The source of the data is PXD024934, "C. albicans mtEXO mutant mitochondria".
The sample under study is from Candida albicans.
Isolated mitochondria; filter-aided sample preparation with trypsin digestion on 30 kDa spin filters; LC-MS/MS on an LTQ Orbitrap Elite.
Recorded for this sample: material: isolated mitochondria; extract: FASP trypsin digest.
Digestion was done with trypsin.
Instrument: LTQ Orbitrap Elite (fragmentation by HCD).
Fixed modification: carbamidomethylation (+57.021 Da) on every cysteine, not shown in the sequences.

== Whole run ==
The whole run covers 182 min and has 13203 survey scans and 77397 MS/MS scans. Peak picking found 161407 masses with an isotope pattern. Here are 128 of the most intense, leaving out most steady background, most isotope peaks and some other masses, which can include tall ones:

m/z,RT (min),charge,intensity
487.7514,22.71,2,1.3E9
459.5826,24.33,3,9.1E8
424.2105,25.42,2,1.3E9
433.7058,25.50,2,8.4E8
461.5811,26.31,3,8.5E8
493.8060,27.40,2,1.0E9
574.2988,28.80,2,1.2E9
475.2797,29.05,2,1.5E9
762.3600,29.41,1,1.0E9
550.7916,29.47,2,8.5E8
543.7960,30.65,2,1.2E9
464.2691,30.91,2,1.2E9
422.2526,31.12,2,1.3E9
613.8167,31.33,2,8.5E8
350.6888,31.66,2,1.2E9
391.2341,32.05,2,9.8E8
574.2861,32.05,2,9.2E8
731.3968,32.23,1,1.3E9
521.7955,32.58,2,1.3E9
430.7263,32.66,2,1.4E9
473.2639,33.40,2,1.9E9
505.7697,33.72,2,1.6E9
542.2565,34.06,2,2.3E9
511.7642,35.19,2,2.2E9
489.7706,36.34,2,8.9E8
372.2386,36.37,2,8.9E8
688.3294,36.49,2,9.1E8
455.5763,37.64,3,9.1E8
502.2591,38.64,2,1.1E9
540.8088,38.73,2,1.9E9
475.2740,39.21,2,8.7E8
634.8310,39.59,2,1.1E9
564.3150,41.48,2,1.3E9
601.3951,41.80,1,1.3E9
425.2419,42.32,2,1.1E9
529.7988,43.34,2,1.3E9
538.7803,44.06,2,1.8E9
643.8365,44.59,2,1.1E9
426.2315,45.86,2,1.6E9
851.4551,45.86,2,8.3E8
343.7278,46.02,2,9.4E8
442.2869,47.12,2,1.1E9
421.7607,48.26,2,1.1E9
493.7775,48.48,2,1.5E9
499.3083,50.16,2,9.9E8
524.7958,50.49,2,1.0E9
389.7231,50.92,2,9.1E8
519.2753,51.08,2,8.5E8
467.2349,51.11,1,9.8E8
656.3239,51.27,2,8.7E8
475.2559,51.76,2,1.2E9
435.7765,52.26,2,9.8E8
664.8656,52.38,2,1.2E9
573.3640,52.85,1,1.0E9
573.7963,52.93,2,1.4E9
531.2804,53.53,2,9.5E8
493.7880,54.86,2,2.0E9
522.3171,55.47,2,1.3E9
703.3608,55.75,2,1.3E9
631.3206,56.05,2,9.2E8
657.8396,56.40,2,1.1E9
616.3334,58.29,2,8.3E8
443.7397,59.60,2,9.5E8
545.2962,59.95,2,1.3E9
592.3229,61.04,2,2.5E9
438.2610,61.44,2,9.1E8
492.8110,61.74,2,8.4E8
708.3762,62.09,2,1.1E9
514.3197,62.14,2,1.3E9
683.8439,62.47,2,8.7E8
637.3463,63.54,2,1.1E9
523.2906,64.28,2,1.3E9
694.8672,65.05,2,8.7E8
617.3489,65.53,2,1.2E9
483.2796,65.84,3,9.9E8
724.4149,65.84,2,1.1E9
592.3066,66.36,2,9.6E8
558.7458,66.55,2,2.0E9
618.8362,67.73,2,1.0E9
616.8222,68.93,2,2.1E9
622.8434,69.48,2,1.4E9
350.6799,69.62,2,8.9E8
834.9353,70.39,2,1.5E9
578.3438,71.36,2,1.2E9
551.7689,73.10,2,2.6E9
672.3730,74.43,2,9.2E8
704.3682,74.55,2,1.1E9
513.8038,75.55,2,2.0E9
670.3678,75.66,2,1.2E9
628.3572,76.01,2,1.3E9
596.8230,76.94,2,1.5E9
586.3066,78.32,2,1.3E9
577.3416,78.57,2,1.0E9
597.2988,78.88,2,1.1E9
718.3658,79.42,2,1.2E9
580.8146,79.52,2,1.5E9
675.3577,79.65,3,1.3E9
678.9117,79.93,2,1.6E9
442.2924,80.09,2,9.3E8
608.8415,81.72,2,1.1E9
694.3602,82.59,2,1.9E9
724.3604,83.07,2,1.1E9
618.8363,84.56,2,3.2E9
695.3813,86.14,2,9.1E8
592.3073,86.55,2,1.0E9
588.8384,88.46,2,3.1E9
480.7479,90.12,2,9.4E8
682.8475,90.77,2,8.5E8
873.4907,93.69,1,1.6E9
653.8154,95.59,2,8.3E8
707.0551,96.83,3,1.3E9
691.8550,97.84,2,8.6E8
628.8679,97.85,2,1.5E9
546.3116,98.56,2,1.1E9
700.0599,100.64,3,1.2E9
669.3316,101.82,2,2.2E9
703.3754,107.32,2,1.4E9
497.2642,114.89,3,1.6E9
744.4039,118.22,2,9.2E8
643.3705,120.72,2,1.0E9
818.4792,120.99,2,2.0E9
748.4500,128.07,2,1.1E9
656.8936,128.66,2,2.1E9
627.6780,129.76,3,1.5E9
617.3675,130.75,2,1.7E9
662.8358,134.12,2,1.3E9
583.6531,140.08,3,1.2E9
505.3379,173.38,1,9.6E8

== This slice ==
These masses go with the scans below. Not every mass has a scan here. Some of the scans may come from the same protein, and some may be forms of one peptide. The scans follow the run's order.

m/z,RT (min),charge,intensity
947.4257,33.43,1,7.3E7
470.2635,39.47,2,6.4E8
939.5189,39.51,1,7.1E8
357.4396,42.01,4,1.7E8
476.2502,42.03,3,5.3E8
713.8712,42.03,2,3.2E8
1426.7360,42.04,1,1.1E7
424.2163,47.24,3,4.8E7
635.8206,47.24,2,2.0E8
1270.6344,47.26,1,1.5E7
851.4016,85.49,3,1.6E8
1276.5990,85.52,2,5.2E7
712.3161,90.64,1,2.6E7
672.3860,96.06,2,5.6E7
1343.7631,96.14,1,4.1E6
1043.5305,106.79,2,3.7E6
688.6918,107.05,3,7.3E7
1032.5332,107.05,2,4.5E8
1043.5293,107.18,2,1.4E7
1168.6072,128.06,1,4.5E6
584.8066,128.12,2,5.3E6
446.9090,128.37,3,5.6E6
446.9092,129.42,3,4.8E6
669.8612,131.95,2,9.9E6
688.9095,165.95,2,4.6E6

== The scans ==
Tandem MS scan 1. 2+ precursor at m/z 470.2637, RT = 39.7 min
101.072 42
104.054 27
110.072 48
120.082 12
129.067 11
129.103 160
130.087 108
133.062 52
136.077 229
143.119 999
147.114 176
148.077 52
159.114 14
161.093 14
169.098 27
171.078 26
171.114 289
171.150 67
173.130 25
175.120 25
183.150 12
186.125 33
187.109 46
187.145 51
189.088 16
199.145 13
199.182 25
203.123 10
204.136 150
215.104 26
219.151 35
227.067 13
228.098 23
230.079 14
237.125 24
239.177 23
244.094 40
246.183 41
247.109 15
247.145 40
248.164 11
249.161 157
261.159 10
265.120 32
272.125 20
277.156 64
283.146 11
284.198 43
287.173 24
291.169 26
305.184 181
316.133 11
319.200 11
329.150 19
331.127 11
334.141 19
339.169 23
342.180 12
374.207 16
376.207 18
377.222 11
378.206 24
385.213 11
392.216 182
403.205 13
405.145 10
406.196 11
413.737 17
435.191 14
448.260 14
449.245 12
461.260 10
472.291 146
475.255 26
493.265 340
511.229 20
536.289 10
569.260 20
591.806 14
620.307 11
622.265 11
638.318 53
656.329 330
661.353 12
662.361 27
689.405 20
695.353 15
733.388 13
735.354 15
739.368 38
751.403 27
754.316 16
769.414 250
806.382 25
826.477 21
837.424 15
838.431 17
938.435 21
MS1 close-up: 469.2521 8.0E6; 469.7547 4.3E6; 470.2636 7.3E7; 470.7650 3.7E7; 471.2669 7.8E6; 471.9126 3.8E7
Fragment assignments:
a2: 143.119
y5: 493.265
y6: 656.329
b2: 171.114
y7: 769.414
immonium Y: 136.077
y4: 392.216
y3: 305.184
y1: 147.114
y1-H2O: 129.103
LY-CO internal: 249.161
y2: 204.136
y1-NH3: 130.087
LY internal: 277.156
y6-H2O: 638.318
y2-NH3: 187.109
b3: 284.198
y2-H2O: 186.125
YT internal: 265.120
y7-H2O: 751.403
y5-H2O: 475.255
TS-H2O internal: 171.078
YT-CO internal: 237.125
LYT internal: 378.206
y3-H2O: 287.173
y7-H2O^2: 376.207
y4-H2O: 374.207
TS internal: 189.088
YT-H2O internal: 247.109
TS-CO internal: 161.093
y7^2: 385.213
parent-H2O^2: 461.260
First choice: GILYTSTGK
Est. probability: 99%

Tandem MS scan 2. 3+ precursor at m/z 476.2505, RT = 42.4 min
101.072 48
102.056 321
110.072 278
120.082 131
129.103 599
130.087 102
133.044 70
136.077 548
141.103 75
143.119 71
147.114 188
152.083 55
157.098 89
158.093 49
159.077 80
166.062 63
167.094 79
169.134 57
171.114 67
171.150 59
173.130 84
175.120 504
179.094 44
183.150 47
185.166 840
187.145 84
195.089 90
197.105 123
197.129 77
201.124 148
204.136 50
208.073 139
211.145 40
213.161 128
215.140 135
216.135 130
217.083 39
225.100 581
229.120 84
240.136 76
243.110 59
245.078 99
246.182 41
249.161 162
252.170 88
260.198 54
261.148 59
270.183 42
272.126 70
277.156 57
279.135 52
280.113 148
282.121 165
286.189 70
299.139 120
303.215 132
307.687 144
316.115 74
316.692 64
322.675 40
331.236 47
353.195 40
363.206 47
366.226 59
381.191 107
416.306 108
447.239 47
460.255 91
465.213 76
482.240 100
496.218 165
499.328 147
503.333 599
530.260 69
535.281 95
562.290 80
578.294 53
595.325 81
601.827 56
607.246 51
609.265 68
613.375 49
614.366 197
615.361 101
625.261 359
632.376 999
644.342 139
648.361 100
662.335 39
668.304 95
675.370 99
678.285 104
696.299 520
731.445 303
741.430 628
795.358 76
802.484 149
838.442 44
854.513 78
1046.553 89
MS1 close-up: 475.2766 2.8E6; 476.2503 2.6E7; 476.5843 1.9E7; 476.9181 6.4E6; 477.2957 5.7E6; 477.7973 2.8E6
Fragment assignments:
y5: 632.376
GV-CO internal: 129.103
y4: 503.333
b2: 225.100
b7: 696.299
y1: 175.120
b6: 625.261
immonium E: 102.056
y6: 731.445
immonium H: 110.072
y5-H2O: 614.366
b5: 496.218
b3: 282.121
y7: 802.484
SL internal: 201.124
y5-H2O^2: 307.687
y2: 303.215
a2: 197.105
b4: 381.191
b7-H2O: 678.285
DE internal: 245.078
a7: 668.304
HG internal: 195.089
y9: 1046.553
GV internal: 157.098
y4^2: 252.170
VE internal: 229.120
SL-CO internal: 173.130
HG-CO internal: 167.094
DEA internal: 316.115
AV-CO internal: 143.119
y2-NH3: 286.189
GVD internal: 272.126
AV internal: 171.114
y5^2: 316.692
y6^2: 366.226
y11^2: 601.827
b6-H2O: 607.246
y1-NH3: 158.093
y12^3: 447.239
a4: 353.195
ES internal: 217.083
First choice: SHGVDEAVESLKR
Est. probability: 99%

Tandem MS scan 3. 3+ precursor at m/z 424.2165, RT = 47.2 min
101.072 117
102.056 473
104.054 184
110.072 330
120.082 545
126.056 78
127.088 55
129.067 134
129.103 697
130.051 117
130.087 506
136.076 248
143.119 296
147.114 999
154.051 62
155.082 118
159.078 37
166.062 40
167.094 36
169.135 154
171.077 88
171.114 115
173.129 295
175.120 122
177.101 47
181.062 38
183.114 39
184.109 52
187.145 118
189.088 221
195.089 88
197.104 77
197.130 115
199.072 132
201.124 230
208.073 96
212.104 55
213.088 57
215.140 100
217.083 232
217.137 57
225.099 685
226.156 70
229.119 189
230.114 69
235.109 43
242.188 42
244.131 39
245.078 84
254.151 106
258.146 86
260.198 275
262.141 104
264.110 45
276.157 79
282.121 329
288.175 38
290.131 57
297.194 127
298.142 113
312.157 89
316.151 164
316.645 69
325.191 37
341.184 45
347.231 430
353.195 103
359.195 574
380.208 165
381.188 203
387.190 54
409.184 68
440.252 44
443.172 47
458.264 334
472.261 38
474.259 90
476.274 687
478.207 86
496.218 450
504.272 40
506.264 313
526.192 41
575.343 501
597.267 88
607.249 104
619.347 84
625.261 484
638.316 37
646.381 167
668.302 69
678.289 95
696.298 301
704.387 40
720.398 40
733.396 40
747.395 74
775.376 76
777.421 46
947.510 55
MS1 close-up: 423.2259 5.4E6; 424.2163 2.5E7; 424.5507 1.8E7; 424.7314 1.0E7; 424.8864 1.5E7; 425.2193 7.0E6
Compared with scan 2, the neutral mass is about 156.10 Da lighter. The peaks in common include scan 2's b2, b3, b4, b5, b6 and b7. Moved by the same mass, divided by the ion's charge: scan 2's y2 to 147.114 (y1 here), y4 to 347.231 (y3 here), y5 to 476.274 (y4 here), y6 to 575.343 (y5 here), y6^2 to 288.175 (y5^2 here).
Fragment assignments:
y1: 147.114
y1-H2O: 129.103
y4: 476.274
b2: 225.099
y1-NH3: 130.087
y5: 575.343
b6: 625.261
immonium E: 102.056
b5: 496.218
y3: 347.231
y4-H2O: 458.264
immonium H: 110.072
b3: 282.121
b7: 696.298
AV-CO internal: 143.119
SL-CO internal: 173.129
y2: 260.198
ES internal: 217.083
SL internal: 201.124
ES-CO internal: 189.088
b4: 381.188
VE internal: 229.119
y6: 646.381
VES internal: 316.151
ES-H2O internal: 199.072
AV internal: 171.114
VES-H2O internal: 298.142
b6-H2O: 607.249
a4: 353.195
b7-H2O: 678.289
a6: 597.267
HG internal: 195.089
b5-H2O: 478.207
DE internal: 245.078
a2: 197.104
a7: 668.302
HGVD internal: 409.184
AVES internal: 387.190
b3-H2O: 264.110
y2-H2O: 242.188
SL-H2O internal: 183.114
y5^2: 288.175
HG-CO internal: 167.094
First choice: SHGVDEAVESLK
Est. probability: 99%

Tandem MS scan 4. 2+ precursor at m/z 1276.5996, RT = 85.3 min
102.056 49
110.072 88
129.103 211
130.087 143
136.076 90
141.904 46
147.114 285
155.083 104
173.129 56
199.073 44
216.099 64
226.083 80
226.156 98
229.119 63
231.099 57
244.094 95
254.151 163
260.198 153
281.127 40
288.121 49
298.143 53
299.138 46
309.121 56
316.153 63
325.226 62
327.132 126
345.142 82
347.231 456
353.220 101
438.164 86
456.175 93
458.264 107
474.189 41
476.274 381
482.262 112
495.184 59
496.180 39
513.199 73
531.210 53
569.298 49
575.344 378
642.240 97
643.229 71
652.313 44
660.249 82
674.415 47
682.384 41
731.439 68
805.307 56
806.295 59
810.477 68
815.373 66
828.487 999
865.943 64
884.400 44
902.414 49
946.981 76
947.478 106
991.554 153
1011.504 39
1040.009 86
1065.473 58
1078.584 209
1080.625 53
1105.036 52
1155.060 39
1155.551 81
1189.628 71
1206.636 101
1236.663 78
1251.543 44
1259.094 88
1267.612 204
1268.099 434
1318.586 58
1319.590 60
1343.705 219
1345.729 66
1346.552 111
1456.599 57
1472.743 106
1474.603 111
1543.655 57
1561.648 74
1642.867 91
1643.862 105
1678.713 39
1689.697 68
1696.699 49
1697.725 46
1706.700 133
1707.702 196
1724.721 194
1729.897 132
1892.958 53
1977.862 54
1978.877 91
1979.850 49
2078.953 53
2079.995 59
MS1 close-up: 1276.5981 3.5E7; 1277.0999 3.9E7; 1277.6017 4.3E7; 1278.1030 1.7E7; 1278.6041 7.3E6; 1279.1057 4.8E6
Fragment assignments:
y8: 828.487
y3: 347.231
parent-NH3^2: 1268.099
y4: 476.274
y5: 575.344
y1: 147.114
y12: 1343.705
y1-H2O: 129.103
y10: 1078.584
parent-H2O^2: 1267.612
b15-NH3: 1707.702
b15: 1724.721
PGV internal: 254.151
y9: 991.554
y2: 260.198
y1-NH3: 130.087
b15-H2O: 1706.700
y16: 1729.897
b3-H2O: 327.132
PGVVE internal: 482.262
b12: 1346.552
b13: 1474.603
y4-H2O: 458.264
y13: 1472.743
y17^2+i: 947.478
y15+i: 1643.862
PG internal: 155.083
PGVV internal: 353.220
y11: 1206.636
b6-H2O: 642.240
b2: 244.094
b4-H2O: 456.175
y15: 1642.867
b18+i: 1978.877
immonium Y: 136.076
immonium H: 110.072
y19^2: 1040.009
b3: 345.142
b6: 660.249
b2-H2O: 226.083
y17^2: 946.981
b14: 1561.648
b5-H2O: 513.199
y11-NH3: 1189.628
b6-NH3: 643.229
y8-H2O: 810.477
y7: 731.439
a2: 216.099
VES internal: 316.153
VE internal: 229.119
b7-NH3: 806.295
b14-H2O: 1543.655
TE internal: 231.099
b13-H2O: 1456.599
b7-H2O: 805.307
b18: 1977.862
VES-H2O internal: 298.143
y17: 1892.958
b5: 531.210
PGVVES internal: 569.298
TEG internal: 288.121
a1: 102.056
y6: 674.415
b4: 474.189
y18^2: 1011.504
y21^2: 1155.060
First choice: ENTEGEYSGLEHQSYPGVVESLK
Est. probability: 99%

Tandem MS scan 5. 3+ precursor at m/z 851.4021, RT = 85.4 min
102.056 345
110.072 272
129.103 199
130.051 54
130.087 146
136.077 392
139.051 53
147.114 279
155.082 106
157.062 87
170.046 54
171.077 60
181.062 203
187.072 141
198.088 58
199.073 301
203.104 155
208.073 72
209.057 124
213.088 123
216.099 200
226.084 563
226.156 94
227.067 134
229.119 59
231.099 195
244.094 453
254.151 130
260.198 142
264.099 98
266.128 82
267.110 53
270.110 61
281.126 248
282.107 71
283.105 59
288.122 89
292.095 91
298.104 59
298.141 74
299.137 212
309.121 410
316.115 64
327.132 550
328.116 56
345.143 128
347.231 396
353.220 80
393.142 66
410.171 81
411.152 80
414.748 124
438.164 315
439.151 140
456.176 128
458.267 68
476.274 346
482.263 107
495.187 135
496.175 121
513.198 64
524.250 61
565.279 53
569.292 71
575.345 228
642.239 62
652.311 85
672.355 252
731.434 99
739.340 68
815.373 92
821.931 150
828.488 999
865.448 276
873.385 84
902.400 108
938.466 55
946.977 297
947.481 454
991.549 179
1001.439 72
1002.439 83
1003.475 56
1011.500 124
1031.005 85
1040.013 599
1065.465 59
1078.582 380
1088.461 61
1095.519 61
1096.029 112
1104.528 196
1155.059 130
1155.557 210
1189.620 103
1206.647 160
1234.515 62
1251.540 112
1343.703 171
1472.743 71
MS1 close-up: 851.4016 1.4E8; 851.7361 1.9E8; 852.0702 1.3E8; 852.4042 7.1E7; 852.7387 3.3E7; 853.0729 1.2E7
Same neutral mass as scan 4, in a different charge state and at about the same time. Recurring here: that scan's y10, y11, y12, y13, y17^2, y18^2, y19^2 and y21^2.
Fragment assignments:
y8: 828.488
y19^2: 1040.013
b2-H2O: 226.084
b3-H2O: 327.132
y17^2+i: 947.481
b2: 244.094
y3: 347.231
immonium Y: 136.077
y10: 1078.582
y4: 476.274
a1: 102.056
y17^2: 946.977
y1: 147.114
y16^2: 865.448
immonium H: 110.072
y12^2: 672.355
y5: 575.345
y21^2+i: 1155.557
a2: 216.099
y1-H2O: 129.103
y20^2: 1104.528
TE internal: 231.099
y9: 991.549
y12: 1343.703
y11: 1206.647
TE-CO internal: 203.104
y15^2: 821.931
y1-NH3: 130.087
y2: 260.198
EG internal: 187.072
b2-NH3: 227.067
y21^2: 1155.059
PGV internal: 254.151
b3: 345.143
b4-H2O: 456.176
y8^2: 414.748
y18^2: 1011.500
TE-H2O internal: 213.088
y20-NH3^2: 1096.029
PGVVE internal: 482.263
PG internal: 155.082
y11-NH3: 1189.620
y7: 731.434
TEG internal: 288.122
y19-H2O^2: 1031.005
HQ internal: 266.128
PGVV internal: 353.220
y13: 1472.743
PGVVES internal: 569.292
y4-H2O: 458.267
b5-H2O: 513.198
EGE internal: 316.115
b6-H2O: 642.239
TEG-H2O internal: 270.110
y20-H2O^2: 1095.519
VE internal: 229.119
EGE-H2O internal: 298.104
b3-NH3: 328.116
y17-NH3^2: 938.466
EH internal: 267.110
First choice: ENTEGEYSGLEHQSYPGVVESLK
Est. probability: 99%

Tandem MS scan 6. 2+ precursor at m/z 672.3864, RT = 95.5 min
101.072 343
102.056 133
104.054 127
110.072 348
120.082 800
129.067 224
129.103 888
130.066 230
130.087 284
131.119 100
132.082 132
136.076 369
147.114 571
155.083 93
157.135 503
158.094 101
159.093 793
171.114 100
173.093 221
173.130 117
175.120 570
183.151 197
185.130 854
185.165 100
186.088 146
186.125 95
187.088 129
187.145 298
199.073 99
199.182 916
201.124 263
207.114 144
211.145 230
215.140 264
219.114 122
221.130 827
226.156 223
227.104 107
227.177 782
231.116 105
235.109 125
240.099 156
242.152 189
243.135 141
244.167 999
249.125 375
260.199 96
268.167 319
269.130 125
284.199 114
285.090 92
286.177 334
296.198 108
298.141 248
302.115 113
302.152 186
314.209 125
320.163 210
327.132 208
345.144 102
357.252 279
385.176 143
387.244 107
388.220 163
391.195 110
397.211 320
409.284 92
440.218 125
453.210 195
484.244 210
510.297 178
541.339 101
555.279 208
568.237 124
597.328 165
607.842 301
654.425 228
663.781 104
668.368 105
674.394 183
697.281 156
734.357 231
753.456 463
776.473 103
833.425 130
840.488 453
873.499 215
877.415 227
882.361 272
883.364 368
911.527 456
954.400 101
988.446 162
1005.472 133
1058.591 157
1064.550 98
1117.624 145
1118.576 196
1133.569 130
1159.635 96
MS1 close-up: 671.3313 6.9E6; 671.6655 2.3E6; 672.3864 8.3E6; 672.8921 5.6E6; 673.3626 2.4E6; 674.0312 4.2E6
Fragment assignments:
y2: 244.167
y1-H2O: 129.103
b2: 185.130
immonium F: 120.082
y1: 147.114
a2: 157.135
y7: 753.456
y9: 911.527
y8: 840.488
b3: 286.177
PEAV internal: 397.211
b3-H2O: 268.167
y1-NH3: 130.087
y3: 357.252
PEA internal: 298.141
y2-H2O: 226.156
ATF internal: 320.163
ATF-H2O internal: 302.152
PEAVL internal: 510.297
y10: 1058.591
ASPE internal: 385.176
immonium E: 102.056
AVL internal: 284.199
y11: 1159.635
First choice: LATFASPEAVLPK
Est. probability: 99%

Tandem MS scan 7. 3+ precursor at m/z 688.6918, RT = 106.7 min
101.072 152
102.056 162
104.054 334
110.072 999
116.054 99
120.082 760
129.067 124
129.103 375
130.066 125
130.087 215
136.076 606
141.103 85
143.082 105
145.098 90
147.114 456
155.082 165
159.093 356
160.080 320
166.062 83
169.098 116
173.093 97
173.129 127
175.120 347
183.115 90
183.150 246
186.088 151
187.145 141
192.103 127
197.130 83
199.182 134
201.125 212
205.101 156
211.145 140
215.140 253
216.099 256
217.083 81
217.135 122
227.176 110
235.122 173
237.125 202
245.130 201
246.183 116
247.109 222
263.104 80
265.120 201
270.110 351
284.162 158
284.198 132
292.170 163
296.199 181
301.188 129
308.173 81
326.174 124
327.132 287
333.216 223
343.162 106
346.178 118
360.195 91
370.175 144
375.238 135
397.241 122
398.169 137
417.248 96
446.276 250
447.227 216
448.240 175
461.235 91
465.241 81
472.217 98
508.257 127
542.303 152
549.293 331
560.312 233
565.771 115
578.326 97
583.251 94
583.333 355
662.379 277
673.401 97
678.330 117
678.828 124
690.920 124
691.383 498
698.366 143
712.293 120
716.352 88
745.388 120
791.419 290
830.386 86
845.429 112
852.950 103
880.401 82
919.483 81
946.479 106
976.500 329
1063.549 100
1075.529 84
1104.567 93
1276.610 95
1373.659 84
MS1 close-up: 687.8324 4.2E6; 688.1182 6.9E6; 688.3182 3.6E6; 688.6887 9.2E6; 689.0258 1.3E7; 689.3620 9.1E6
Fragment assignments:
immonium Y: 136.076
y1: 147.114
y1-H2O: 129.103
PGD internal: 270.110
y5: 549.293
y9: 976.500
y7: 791.419
PGDG internal: 327.132
y6: 662.379
b5-H2O: 560.312
y3: 333.216
b2-H2O: 247.109
b4-H2O: 447.227
y1-NH3: 130.087
a2: 237.125
b2: 265.120
y4: 448.240
immonium E: 102.056
immonium Q: 101.072
GAG internal: 186.088
PGDGA internal: 398.169
y14-NH3^2: 678.828
b3-H2O: 346.178
y14-H2O^2: 678.330
y2: 246.183
b6-H2O: 673.401
b5: 578.326
y13: 1276.610
y11: 1104.567
y14: 1373.659
y8: 919.483
b4: 465.241
First choice: YTVTLIPGDGAGQEITDSVK
Est. probability: 99%

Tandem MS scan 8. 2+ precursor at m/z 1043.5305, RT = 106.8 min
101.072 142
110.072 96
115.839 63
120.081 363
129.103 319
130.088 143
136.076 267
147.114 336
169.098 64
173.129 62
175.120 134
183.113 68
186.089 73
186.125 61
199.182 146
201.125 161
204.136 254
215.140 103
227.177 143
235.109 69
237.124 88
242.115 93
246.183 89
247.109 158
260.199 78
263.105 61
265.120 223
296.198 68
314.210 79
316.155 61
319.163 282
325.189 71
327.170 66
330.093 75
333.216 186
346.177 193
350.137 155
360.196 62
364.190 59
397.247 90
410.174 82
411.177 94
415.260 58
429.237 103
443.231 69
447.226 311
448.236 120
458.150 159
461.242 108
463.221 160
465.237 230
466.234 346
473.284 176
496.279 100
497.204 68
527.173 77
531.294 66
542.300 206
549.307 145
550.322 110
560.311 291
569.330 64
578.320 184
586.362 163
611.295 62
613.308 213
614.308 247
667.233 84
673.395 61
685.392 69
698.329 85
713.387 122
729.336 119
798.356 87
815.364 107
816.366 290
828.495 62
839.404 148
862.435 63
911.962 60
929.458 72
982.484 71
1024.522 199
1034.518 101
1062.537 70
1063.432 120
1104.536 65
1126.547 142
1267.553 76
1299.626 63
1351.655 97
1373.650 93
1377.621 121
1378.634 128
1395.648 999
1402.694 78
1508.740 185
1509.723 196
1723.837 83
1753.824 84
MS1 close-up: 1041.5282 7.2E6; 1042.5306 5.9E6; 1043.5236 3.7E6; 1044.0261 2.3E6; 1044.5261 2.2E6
Relative to scan 7, this peptide measures about 21.99 Da heavier. Shared peaks include that scan's b2, b4, b5, y1, y2, y3 and y4. Shifted by that mass: scan 7's y14 to 1395.648.
Fragment assignments:
y14: 1395.648
y1: 147.114
y1-H2O: 129.103
b4-H2O: 447.226
b5-H2O: 560.311
immonium Y: 136.076
b4: 465.237
b2: 265.120
b3-H2O: 346.177
y3: 333.216
y15: 1508.740
b5: 578.320
b2-H2O: 247.109
y1-NH3: 130.088
immonium Q: 101.072
y14-NH3: 1378.634
y14-H2O: 1377.621
y4: 448.236
parent-H2O^2: 1034.518
y2: 246.183
a2: 237.124
y14^2: 698.329
b17: 1753.824
VTL internal: 314.210
GAG internal: 186.089
b9: 982.484
VTL-H2O internal: 296.198
y11: 1104.536
b6-H2O: 673.395
b3: 364.190
TVTL internal: 415.260
First choice: YTVTLIPGDGAGQEITDSVK, carrying a sodium ion in place of a proton (+21.982 Da) at an undetermined site
Est. probability: 90%

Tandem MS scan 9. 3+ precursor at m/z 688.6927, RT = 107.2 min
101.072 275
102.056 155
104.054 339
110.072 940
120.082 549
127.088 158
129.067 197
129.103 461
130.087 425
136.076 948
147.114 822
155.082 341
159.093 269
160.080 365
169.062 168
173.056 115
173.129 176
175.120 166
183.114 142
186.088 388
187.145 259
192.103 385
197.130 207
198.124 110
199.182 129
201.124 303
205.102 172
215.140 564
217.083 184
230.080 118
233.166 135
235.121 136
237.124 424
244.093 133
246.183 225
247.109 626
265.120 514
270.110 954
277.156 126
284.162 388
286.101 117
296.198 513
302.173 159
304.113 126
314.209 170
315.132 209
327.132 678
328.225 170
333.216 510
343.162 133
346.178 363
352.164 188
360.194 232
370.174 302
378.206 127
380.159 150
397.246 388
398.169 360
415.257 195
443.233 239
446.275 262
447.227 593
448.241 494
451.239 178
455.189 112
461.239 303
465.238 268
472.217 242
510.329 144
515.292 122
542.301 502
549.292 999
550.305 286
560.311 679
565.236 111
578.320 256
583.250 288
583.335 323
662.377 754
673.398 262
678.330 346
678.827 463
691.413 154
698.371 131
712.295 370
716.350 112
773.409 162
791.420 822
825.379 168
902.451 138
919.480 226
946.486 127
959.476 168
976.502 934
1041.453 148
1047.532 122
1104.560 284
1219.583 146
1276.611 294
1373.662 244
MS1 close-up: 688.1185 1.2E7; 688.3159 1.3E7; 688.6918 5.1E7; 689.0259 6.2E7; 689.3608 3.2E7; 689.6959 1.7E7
Same precursor as scan 7. Shared peaks include that scan's y5, y6, y7, y8, y9, y11, y13 and y14.
Fragment assignments:
y5: 549.292
PGD internal: 270.110
immonium Y: 136.076
y9: 976.502
y1: 147.114
y7: 791.420
y6: 662.377
b5-H2O: 560.311
PGDG internal: 327.132
b2-H2O: 247.109
b4-H2O: 447.227
TL internal: 215.140
b2: 265.120
VTL-H2O internal: 296.198
y3: 333.216
y4: 448.241
y14-NH3^2: 678.827
y1-H2O: 129.103
y1-NH3: 130.087
a2: 237.124
TVT-H2O internal: 284.162
GQ internal: 186.088
b3-H2O: 346.178
PGDGA internal: 398.169
y14-H2O^2: 678.330
PG internal: 155.082
TV internal: 201.124
y13: 1276.611
y11: 1104.560
immonium Q: 101.072
b4: 465.238
b6-H2O: 673.398
TL-CO internal: 187.145
b5: 578.320
y14: 1373.662
y8: 919.480
y2: 246.183
GQE internal: 315.132
TL-H2O internal: 197.130
GA internal: 129.067
TVTL internal: 415.257
TD internal: 217.083
y8-H2O^2: 451.239
TV-CO internal: 173.129
VTL internal: 314.209
TLI internal: 328.225
y9-NH3: 959.476
y7-H2O: 773.409
TVT internal: 302.173
PG-CO internal: 127.088
immonium E: 102.056
b6: 691.413
y12: 1219.583
TV-H2O internal: 183.114
y8-NH3: 902.451
DGA internal: 244.093
TDS internal: 304.113
y10: 1047.532
GDG internal: 230.080
GD internal: 173.056
PGDGAG internal: 455.189
First choice: YTVTLIPGDGAGQEITDSVK
Est. probability: 99%

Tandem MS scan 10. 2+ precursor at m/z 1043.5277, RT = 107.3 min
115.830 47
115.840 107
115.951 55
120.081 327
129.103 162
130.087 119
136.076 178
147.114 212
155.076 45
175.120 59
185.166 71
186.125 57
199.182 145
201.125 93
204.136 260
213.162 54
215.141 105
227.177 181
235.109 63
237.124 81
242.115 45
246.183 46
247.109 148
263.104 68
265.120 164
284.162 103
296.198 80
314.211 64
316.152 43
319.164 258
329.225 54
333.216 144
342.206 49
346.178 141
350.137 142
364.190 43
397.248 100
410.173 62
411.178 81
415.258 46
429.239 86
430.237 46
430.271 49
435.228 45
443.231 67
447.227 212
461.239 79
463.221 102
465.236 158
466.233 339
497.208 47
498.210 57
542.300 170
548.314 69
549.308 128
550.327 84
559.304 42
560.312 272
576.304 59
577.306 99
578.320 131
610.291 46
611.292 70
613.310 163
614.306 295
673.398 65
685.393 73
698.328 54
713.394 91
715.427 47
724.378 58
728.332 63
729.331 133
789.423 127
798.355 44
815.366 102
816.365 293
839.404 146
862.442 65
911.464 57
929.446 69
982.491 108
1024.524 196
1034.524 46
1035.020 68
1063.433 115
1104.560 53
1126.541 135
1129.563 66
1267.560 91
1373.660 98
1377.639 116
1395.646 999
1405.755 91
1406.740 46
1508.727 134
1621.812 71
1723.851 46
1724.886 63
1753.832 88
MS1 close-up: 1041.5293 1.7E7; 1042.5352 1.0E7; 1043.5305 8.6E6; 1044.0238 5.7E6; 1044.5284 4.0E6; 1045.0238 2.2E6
Fragment assignments:
y14: 1395.646
b5-H2O: 560.312
y1: 147.114
b4-H2O: 447.227
immonium Y: 136.076
b2: 265.120
y1-H2O: 129.103
b4: 465.236
b2-H2O: 247.109
y3: 333.216
b3-H2O: 346.178
y15: 1508.727
b5: 578.320
y1-NH3: 130.087
y14-H2O: 1377.639
b9: 982.491
b17: 1753.832
a5: 550.327
a2: 237.124
VTL-H2O internal: 296.198
y16: 1621.812
parent-NH3^2: 1035.020
b6-H2O: 673.398
VTL internal: 314.211
y18^2: 911.464
y14^2: 698.328
y11: 1104.560
y2: 246.183
parent-H2O^2: 1034.524
TVTL internal: 415.258
y4-H2O: 430.237
b3: 364.190
First choice: YTVTLIPGDGAGQEITDSVK plus a sodium ion in place of a proton (+21.982 Da), site not determined
Est. probability: 40%

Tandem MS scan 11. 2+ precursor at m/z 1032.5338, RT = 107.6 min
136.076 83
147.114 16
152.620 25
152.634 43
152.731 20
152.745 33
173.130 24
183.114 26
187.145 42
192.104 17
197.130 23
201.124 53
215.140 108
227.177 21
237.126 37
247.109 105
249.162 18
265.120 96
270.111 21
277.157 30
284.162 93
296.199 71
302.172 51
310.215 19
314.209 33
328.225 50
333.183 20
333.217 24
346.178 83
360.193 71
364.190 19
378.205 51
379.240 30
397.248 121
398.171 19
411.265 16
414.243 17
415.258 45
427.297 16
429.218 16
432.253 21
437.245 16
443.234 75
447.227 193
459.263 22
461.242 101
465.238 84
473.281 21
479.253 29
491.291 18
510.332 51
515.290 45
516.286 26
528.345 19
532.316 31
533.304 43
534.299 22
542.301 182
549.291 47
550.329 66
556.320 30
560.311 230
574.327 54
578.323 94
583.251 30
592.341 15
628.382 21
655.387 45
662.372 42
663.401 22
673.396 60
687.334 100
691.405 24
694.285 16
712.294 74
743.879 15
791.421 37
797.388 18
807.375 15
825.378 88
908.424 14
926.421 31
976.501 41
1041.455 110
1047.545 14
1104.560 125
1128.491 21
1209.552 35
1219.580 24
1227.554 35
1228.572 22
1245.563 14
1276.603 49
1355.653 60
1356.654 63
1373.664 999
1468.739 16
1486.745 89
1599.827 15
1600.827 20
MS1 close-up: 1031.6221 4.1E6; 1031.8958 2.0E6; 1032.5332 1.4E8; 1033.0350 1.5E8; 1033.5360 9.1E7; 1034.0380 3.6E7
Same neutral mass as scan 7, at another charge. The peaks in common include that scan's y3, y5, y6, y7, y9, y11, y13 and y14.
Fragment assignments:
y14: 1373.664
b5-H2O: 560.311
b4-H2O: 447.227
y11: 1104.560
TL internal: 215.140
b2-H2O: 247.109
y14^2: 687.334
b2: 265.120
b5: 578.323
TVT-H2O internal: 284.162
y15: 1486.745
b4: 465.238
immonium Y: 136.076
b3-H2O: 346.178
VTL-H2O internal: 296.199
a5: 550.329
y14-H2O+i: 1356.654
b6-H2O: 673.396
y14-H2O: 1355.653
TV internal: 201.124
TVT internal: 302.172
TLI internal: 328.225
y13: 1276.603
y5: 549.291
TVTL internal: 415.258
y6: 662.372
TL-CO internal: 187.145
y9: 976.501
y7: 791.421
a2: 237.126
VTL internal: 314.209
TV-H2O internal: 183.114
TV-CO internal: 173.130
y3: 333.217
y12: 1219.580
b6: 691.405
TL-H2O internal: 197.130
LI internal: 227.177
PGD internal: 270.111
y16+i: 1600.827
PGDGA internal: 398.171
b3: 364.190
TLI-H2O internal: 310.215
a4: 437.245
y15-H2O: 1468.739
VTLI internal: 427.297
y1: 147.114
y16: 1599.827
y15^2: 743.879
y10: 1047.545
First choice: YTVTLIPGDGAGQEITDSVK
Est. probability: 99%

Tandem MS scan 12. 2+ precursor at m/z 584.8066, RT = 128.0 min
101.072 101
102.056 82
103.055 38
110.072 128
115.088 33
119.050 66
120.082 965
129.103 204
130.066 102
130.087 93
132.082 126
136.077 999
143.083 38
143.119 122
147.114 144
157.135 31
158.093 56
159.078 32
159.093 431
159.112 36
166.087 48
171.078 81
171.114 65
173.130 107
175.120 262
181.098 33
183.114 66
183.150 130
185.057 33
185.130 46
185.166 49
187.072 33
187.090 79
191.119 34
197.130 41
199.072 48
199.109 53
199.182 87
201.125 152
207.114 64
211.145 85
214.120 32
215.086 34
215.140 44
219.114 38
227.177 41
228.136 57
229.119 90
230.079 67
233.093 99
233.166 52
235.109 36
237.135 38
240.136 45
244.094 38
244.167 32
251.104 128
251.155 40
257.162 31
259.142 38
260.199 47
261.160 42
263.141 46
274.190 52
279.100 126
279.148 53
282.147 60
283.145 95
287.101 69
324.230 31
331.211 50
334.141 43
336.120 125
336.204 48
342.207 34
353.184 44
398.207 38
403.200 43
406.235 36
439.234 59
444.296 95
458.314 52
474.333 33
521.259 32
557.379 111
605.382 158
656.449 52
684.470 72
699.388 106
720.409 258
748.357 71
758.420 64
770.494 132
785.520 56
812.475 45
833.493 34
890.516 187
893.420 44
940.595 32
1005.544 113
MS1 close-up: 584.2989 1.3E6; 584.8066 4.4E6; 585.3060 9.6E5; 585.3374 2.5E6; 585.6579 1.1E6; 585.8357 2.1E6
Fragment assignments:
immonium Y: 136.077
immonium F: 120.082
y1: 175.120
y6: 720.409
y8: 890.516
y5: 605.382
a2: 251.104
b2: 279.100
b3: 336.120
y9: 1005.544
y1-NH3: 158.093
y4: 458.314
y2: 274.190
DFA internal: 334.141
y7: 833.493
y2-NH3: 257.162
First choice: YDGIDFALVR
Est. probability: 99%

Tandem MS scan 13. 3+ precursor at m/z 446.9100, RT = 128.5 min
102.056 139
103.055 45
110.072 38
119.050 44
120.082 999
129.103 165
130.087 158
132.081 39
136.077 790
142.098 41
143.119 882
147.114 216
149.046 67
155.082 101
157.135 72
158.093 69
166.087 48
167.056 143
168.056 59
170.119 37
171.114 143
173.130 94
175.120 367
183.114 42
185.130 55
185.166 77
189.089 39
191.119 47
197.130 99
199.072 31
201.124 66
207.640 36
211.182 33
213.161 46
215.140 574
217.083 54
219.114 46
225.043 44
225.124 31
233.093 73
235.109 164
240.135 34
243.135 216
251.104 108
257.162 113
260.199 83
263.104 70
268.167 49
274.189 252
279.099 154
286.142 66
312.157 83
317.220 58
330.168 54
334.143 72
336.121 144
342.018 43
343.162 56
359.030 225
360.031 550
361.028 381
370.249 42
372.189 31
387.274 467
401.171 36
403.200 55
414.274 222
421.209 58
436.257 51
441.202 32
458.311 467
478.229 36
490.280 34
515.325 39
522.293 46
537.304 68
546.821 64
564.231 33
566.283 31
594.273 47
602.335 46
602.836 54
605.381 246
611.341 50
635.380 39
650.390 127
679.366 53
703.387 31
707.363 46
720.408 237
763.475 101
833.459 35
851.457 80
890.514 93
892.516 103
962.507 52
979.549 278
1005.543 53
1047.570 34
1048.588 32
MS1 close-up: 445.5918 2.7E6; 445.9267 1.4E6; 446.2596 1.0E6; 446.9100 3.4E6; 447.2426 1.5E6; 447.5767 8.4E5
Compared with scan 12, the neutral mass is about 170.11 Da heavier. Recurring here: that scan's y1, y2, y4, y5, y6, y8 and y9.
Fragment assignments:
immonium F: 120.082
a2: 143.119
immonium Y: 136.077
y3: 387.274
y4: 458.311
y1: 175.120
y2: 274.189
y5: 605.381
y6: 720.408
DF-CO internal: 235.109
YD internal: 279.099
YDG internal: 336.121
b2: 171.114
y2-NH3: 257.162
YD-CO internal: 251.104
y8: 890.514
LV-CO internal: 185.166
AL-CO internal: 157.135
DFA internal: 334.143
DF internal: 263.104
y1-NH3: 158.093
DGI internal: 286.142
AL internal: 185.130
y9: 1005.543
FA-CO internal: 191.119
LV internal: 213.161
FA internal: 219.114
y3-NH3: 370.249
DGID internal: 401.171
y6-NH3: 703.387
First choice: GIYDGIDFALVR
Est. probability: 99%

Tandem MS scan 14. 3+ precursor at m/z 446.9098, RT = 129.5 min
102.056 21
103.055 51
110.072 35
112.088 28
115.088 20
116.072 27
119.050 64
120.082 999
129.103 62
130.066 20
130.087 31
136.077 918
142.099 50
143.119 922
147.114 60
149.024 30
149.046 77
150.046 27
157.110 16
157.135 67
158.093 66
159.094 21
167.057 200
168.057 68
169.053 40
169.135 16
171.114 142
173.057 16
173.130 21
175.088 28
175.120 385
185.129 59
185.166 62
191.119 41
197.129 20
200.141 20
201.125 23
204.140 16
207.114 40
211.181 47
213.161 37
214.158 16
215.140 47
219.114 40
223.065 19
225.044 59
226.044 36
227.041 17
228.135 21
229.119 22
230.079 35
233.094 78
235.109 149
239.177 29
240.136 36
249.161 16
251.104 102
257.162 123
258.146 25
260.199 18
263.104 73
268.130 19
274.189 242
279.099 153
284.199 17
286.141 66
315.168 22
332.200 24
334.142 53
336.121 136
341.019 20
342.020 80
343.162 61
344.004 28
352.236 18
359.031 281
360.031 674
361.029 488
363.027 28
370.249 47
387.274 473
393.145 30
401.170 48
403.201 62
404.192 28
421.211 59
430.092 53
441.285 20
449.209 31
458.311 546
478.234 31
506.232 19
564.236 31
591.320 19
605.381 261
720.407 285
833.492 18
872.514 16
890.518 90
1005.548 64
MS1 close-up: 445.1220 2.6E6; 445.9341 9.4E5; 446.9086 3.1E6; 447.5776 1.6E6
Same precursor as scan 13. Shared peaks include scan 13's y1, y2, y3, y4, y5, y6, y8 and y9.
Fragment assignments:
immonium F: 120.082
a2: 143.119
immonium Y: 136.077
y4: 458.311
y3: 387.274
y1: 175.120
y6: 720.407
y5: 605.381
y2: 274.189
YD internal: 279.099
DF-CO internal: 235.109
b2: 171.114
YDG internal: 336.121
y2-NH3: 257.162
YD-CO internal: 251.104
y8: 890.518
DF internal: 263.104
AL-CO internal: 157.135
DGI internal: 286.141
y1-NH3: 158.093
y9: 1005.548
LV-CO internal: 185.166
a4: 421.211
AL internal: 185.129
DFA internal: 334.142
DGID internal: 401.170
y3-NH3: 370.249
FA-CO internal: 191.119
FA internal: 219.114
LV internal: 213.161
a5: 478.234
b4: 449.209
immonium R-NH3: 112.088
FAL internal: 332.200
ID-CO internal: 201.125
ID internal: 229.119
y4-NH3: 441.285
b5: 506.232
y7: 833.492
ALV internal: 284.199
DG internal: 173.057
y1-H2O: 157.110
First choice: GIYDGIDFALVR
Est. probability: 99%

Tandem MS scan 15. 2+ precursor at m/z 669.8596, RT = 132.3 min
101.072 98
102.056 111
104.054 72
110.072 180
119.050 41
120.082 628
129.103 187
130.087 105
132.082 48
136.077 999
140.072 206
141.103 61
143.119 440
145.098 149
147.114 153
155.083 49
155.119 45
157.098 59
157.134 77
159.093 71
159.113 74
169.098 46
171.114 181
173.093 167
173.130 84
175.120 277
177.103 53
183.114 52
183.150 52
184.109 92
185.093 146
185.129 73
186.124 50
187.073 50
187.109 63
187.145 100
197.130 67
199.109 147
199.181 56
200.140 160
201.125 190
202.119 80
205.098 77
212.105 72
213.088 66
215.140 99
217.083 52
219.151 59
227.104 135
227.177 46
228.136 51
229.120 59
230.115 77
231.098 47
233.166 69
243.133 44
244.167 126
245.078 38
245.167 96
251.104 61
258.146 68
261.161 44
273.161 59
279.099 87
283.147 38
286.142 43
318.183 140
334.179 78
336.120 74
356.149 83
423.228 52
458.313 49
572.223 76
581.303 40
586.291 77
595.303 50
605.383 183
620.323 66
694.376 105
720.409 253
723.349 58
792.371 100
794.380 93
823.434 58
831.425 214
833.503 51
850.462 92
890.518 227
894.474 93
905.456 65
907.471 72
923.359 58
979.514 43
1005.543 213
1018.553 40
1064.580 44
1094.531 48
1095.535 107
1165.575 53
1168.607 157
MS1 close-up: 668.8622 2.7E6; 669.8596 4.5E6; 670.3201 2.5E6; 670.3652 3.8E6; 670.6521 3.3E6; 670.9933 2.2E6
The same neutral mass as scan 14, in a different charge state, but 3 min later. Shared peaks include that scan's b2, y1, y4, y5, y6, y8 and y9.
Fragment assignments:
immonium Y: 136.077
immonium F: 120.082
a2: 143.119
y1: 175.120
y6: 720.409
y8: 890.518
y9: 1005.543
y5: 605.383
b2: 171.114
y10: 1168.607
b3: 334.179
YDG internal: 336.120
y4: 458.313
DGI internal: 286.142
First choice: GIYDGIDFALVR
Est. probability: 99%
Further peaks fit a co-eluting peptide: TAADEGVVSFWR (2+), giving b2 173.093, y4 595.303, y5 694.376, y7 850.462, y8 979.514, y9 1094.531, y10 1165.575

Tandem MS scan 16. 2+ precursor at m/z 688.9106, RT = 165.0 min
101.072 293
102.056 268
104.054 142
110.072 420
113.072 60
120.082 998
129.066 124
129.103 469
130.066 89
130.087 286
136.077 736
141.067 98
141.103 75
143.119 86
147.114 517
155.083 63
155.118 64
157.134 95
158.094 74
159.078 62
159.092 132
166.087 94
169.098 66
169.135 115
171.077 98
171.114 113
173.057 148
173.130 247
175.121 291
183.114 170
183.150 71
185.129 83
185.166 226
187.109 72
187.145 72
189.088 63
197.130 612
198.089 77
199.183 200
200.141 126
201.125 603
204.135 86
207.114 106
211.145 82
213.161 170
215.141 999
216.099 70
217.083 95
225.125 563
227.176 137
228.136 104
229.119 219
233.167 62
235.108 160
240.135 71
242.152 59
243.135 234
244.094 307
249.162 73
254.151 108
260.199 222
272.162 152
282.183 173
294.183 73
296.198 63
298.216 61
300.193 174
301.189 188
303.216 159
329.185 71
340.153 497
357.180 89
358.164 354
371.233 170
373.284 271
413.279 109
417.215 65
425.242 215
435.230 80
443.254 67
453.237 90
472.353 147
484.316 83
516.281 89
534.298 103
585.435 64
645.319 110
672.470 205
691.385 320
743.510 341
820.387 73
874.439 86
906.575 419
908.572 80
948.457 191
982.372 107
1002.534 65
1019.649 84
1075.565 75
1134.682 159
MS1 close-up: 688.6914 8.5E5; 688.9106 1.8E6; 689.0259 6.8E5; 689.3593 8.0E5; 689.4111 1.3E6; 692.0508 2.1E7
Fragment assignments:
a2: 215.141
immonium Y: 136.077
b2-H2O: 225.125
y1: 147.114
b3-H2O: 340.153
y1-H2O: 129.103
y8: 906.575
b3: 358.164
y7: 743.510
y1-NH3: 130.087
y3: 373.284
a1: 102.056
b2: 243.135
y2: 260.199
y6: 672.470
SLV internal: 300.193
SLV-H2O internal: 282.183
ASLV internal: 371.233
y10: 1134.682
ASL internal: 272.162
y4: 472.353
SLVL internal: 413.279
ASL-H2O internal: 254.151
b4-H2O: 453.237
y9: 1019.649
IYAS internal: 435.230
y5: 585.435
First choice: ELDIYASLVLIK
Est. probability: 99%

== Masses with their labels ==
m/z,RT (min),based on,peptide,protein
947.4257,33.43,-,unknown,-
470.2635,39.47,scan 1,GILYTSTGK,IDH1
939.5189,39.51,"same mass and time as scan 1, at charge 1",GILYTSTGK,IDH1
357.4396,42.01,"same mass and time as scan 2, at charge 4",SHGVDEAVESLKR,IDH1
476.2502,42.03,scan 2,SHGVDEAVESLKR,IDH1
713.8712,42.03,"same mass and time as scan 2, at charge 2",SHGVDEAVESLKR,IDH1
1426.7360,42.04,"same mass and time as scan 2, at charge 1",SHGVDEAVESLKR,IDH1
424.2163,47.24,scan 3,SHGVDEAVESLK,IDH1
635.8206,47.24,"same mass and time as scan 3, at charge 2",SHGVDEAVESLK,IDH1
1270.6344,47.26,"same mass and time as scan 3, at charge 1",SHGVDEAVESLK,IDH1
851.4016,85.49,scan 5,ENTEGEYSGLEHQSYPGVVESLK,IDH1
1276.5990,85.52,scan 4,ENTEGEYSGLEHQSYPGVVESLK,IDH1
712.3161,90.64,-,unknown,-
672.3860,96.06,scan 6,LATFASPEAVLPK,IDH1
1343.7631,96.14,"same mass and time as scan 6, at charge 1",LATFASPEAVLPK,IDH1
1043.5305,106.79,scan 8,"YTVTLIPGDGAGQEITDSVK and a sodium ion in place of a proton (+21.982 Da), position not fixed by the fragments",IDH1
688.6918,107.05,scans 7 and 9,YTVTLIPGDGAGQEITDSVK,IDH1
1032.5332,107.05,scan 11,YTVTLIPGDGAGQEITDSVK,IDH1
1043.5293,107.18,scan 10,"YTVTLIPGDGAGQEITDSVK and a sodium ion in place of a proton (+21.982 Da), position not fixed by the fragments (only a guess)","IDH1, if the peptide is right"
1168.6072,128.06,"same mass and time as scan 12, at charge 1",YDGIDFALVR,IDH1
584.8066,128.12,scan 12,YDGIDFALVR,IDH1
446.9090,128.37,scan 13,GIYDGIDFALVR,IDH1
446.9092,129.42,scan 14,GIYDGIDFALVR,IDH1
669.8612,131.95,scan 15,GIYDGIDFALVR,IDH1
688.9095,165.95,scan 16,ELDIYASLVLIK,IDH1

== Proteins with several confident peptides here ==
- Scans 1, 2, 3, 4, 5, 6, 7, 8, 9, 11, 12, 13, 14, 15 and 16: 9 peptides of Isocitrate dehydrogenase [NAD] subunit 1, mitochondrial (IDH1, A0A1D8PEM5). These scans cover residues 15-27, 33-52, 79-91, 98-106, 118-129 and 136-170 of its 364 residues. Scan 10 may belong here too.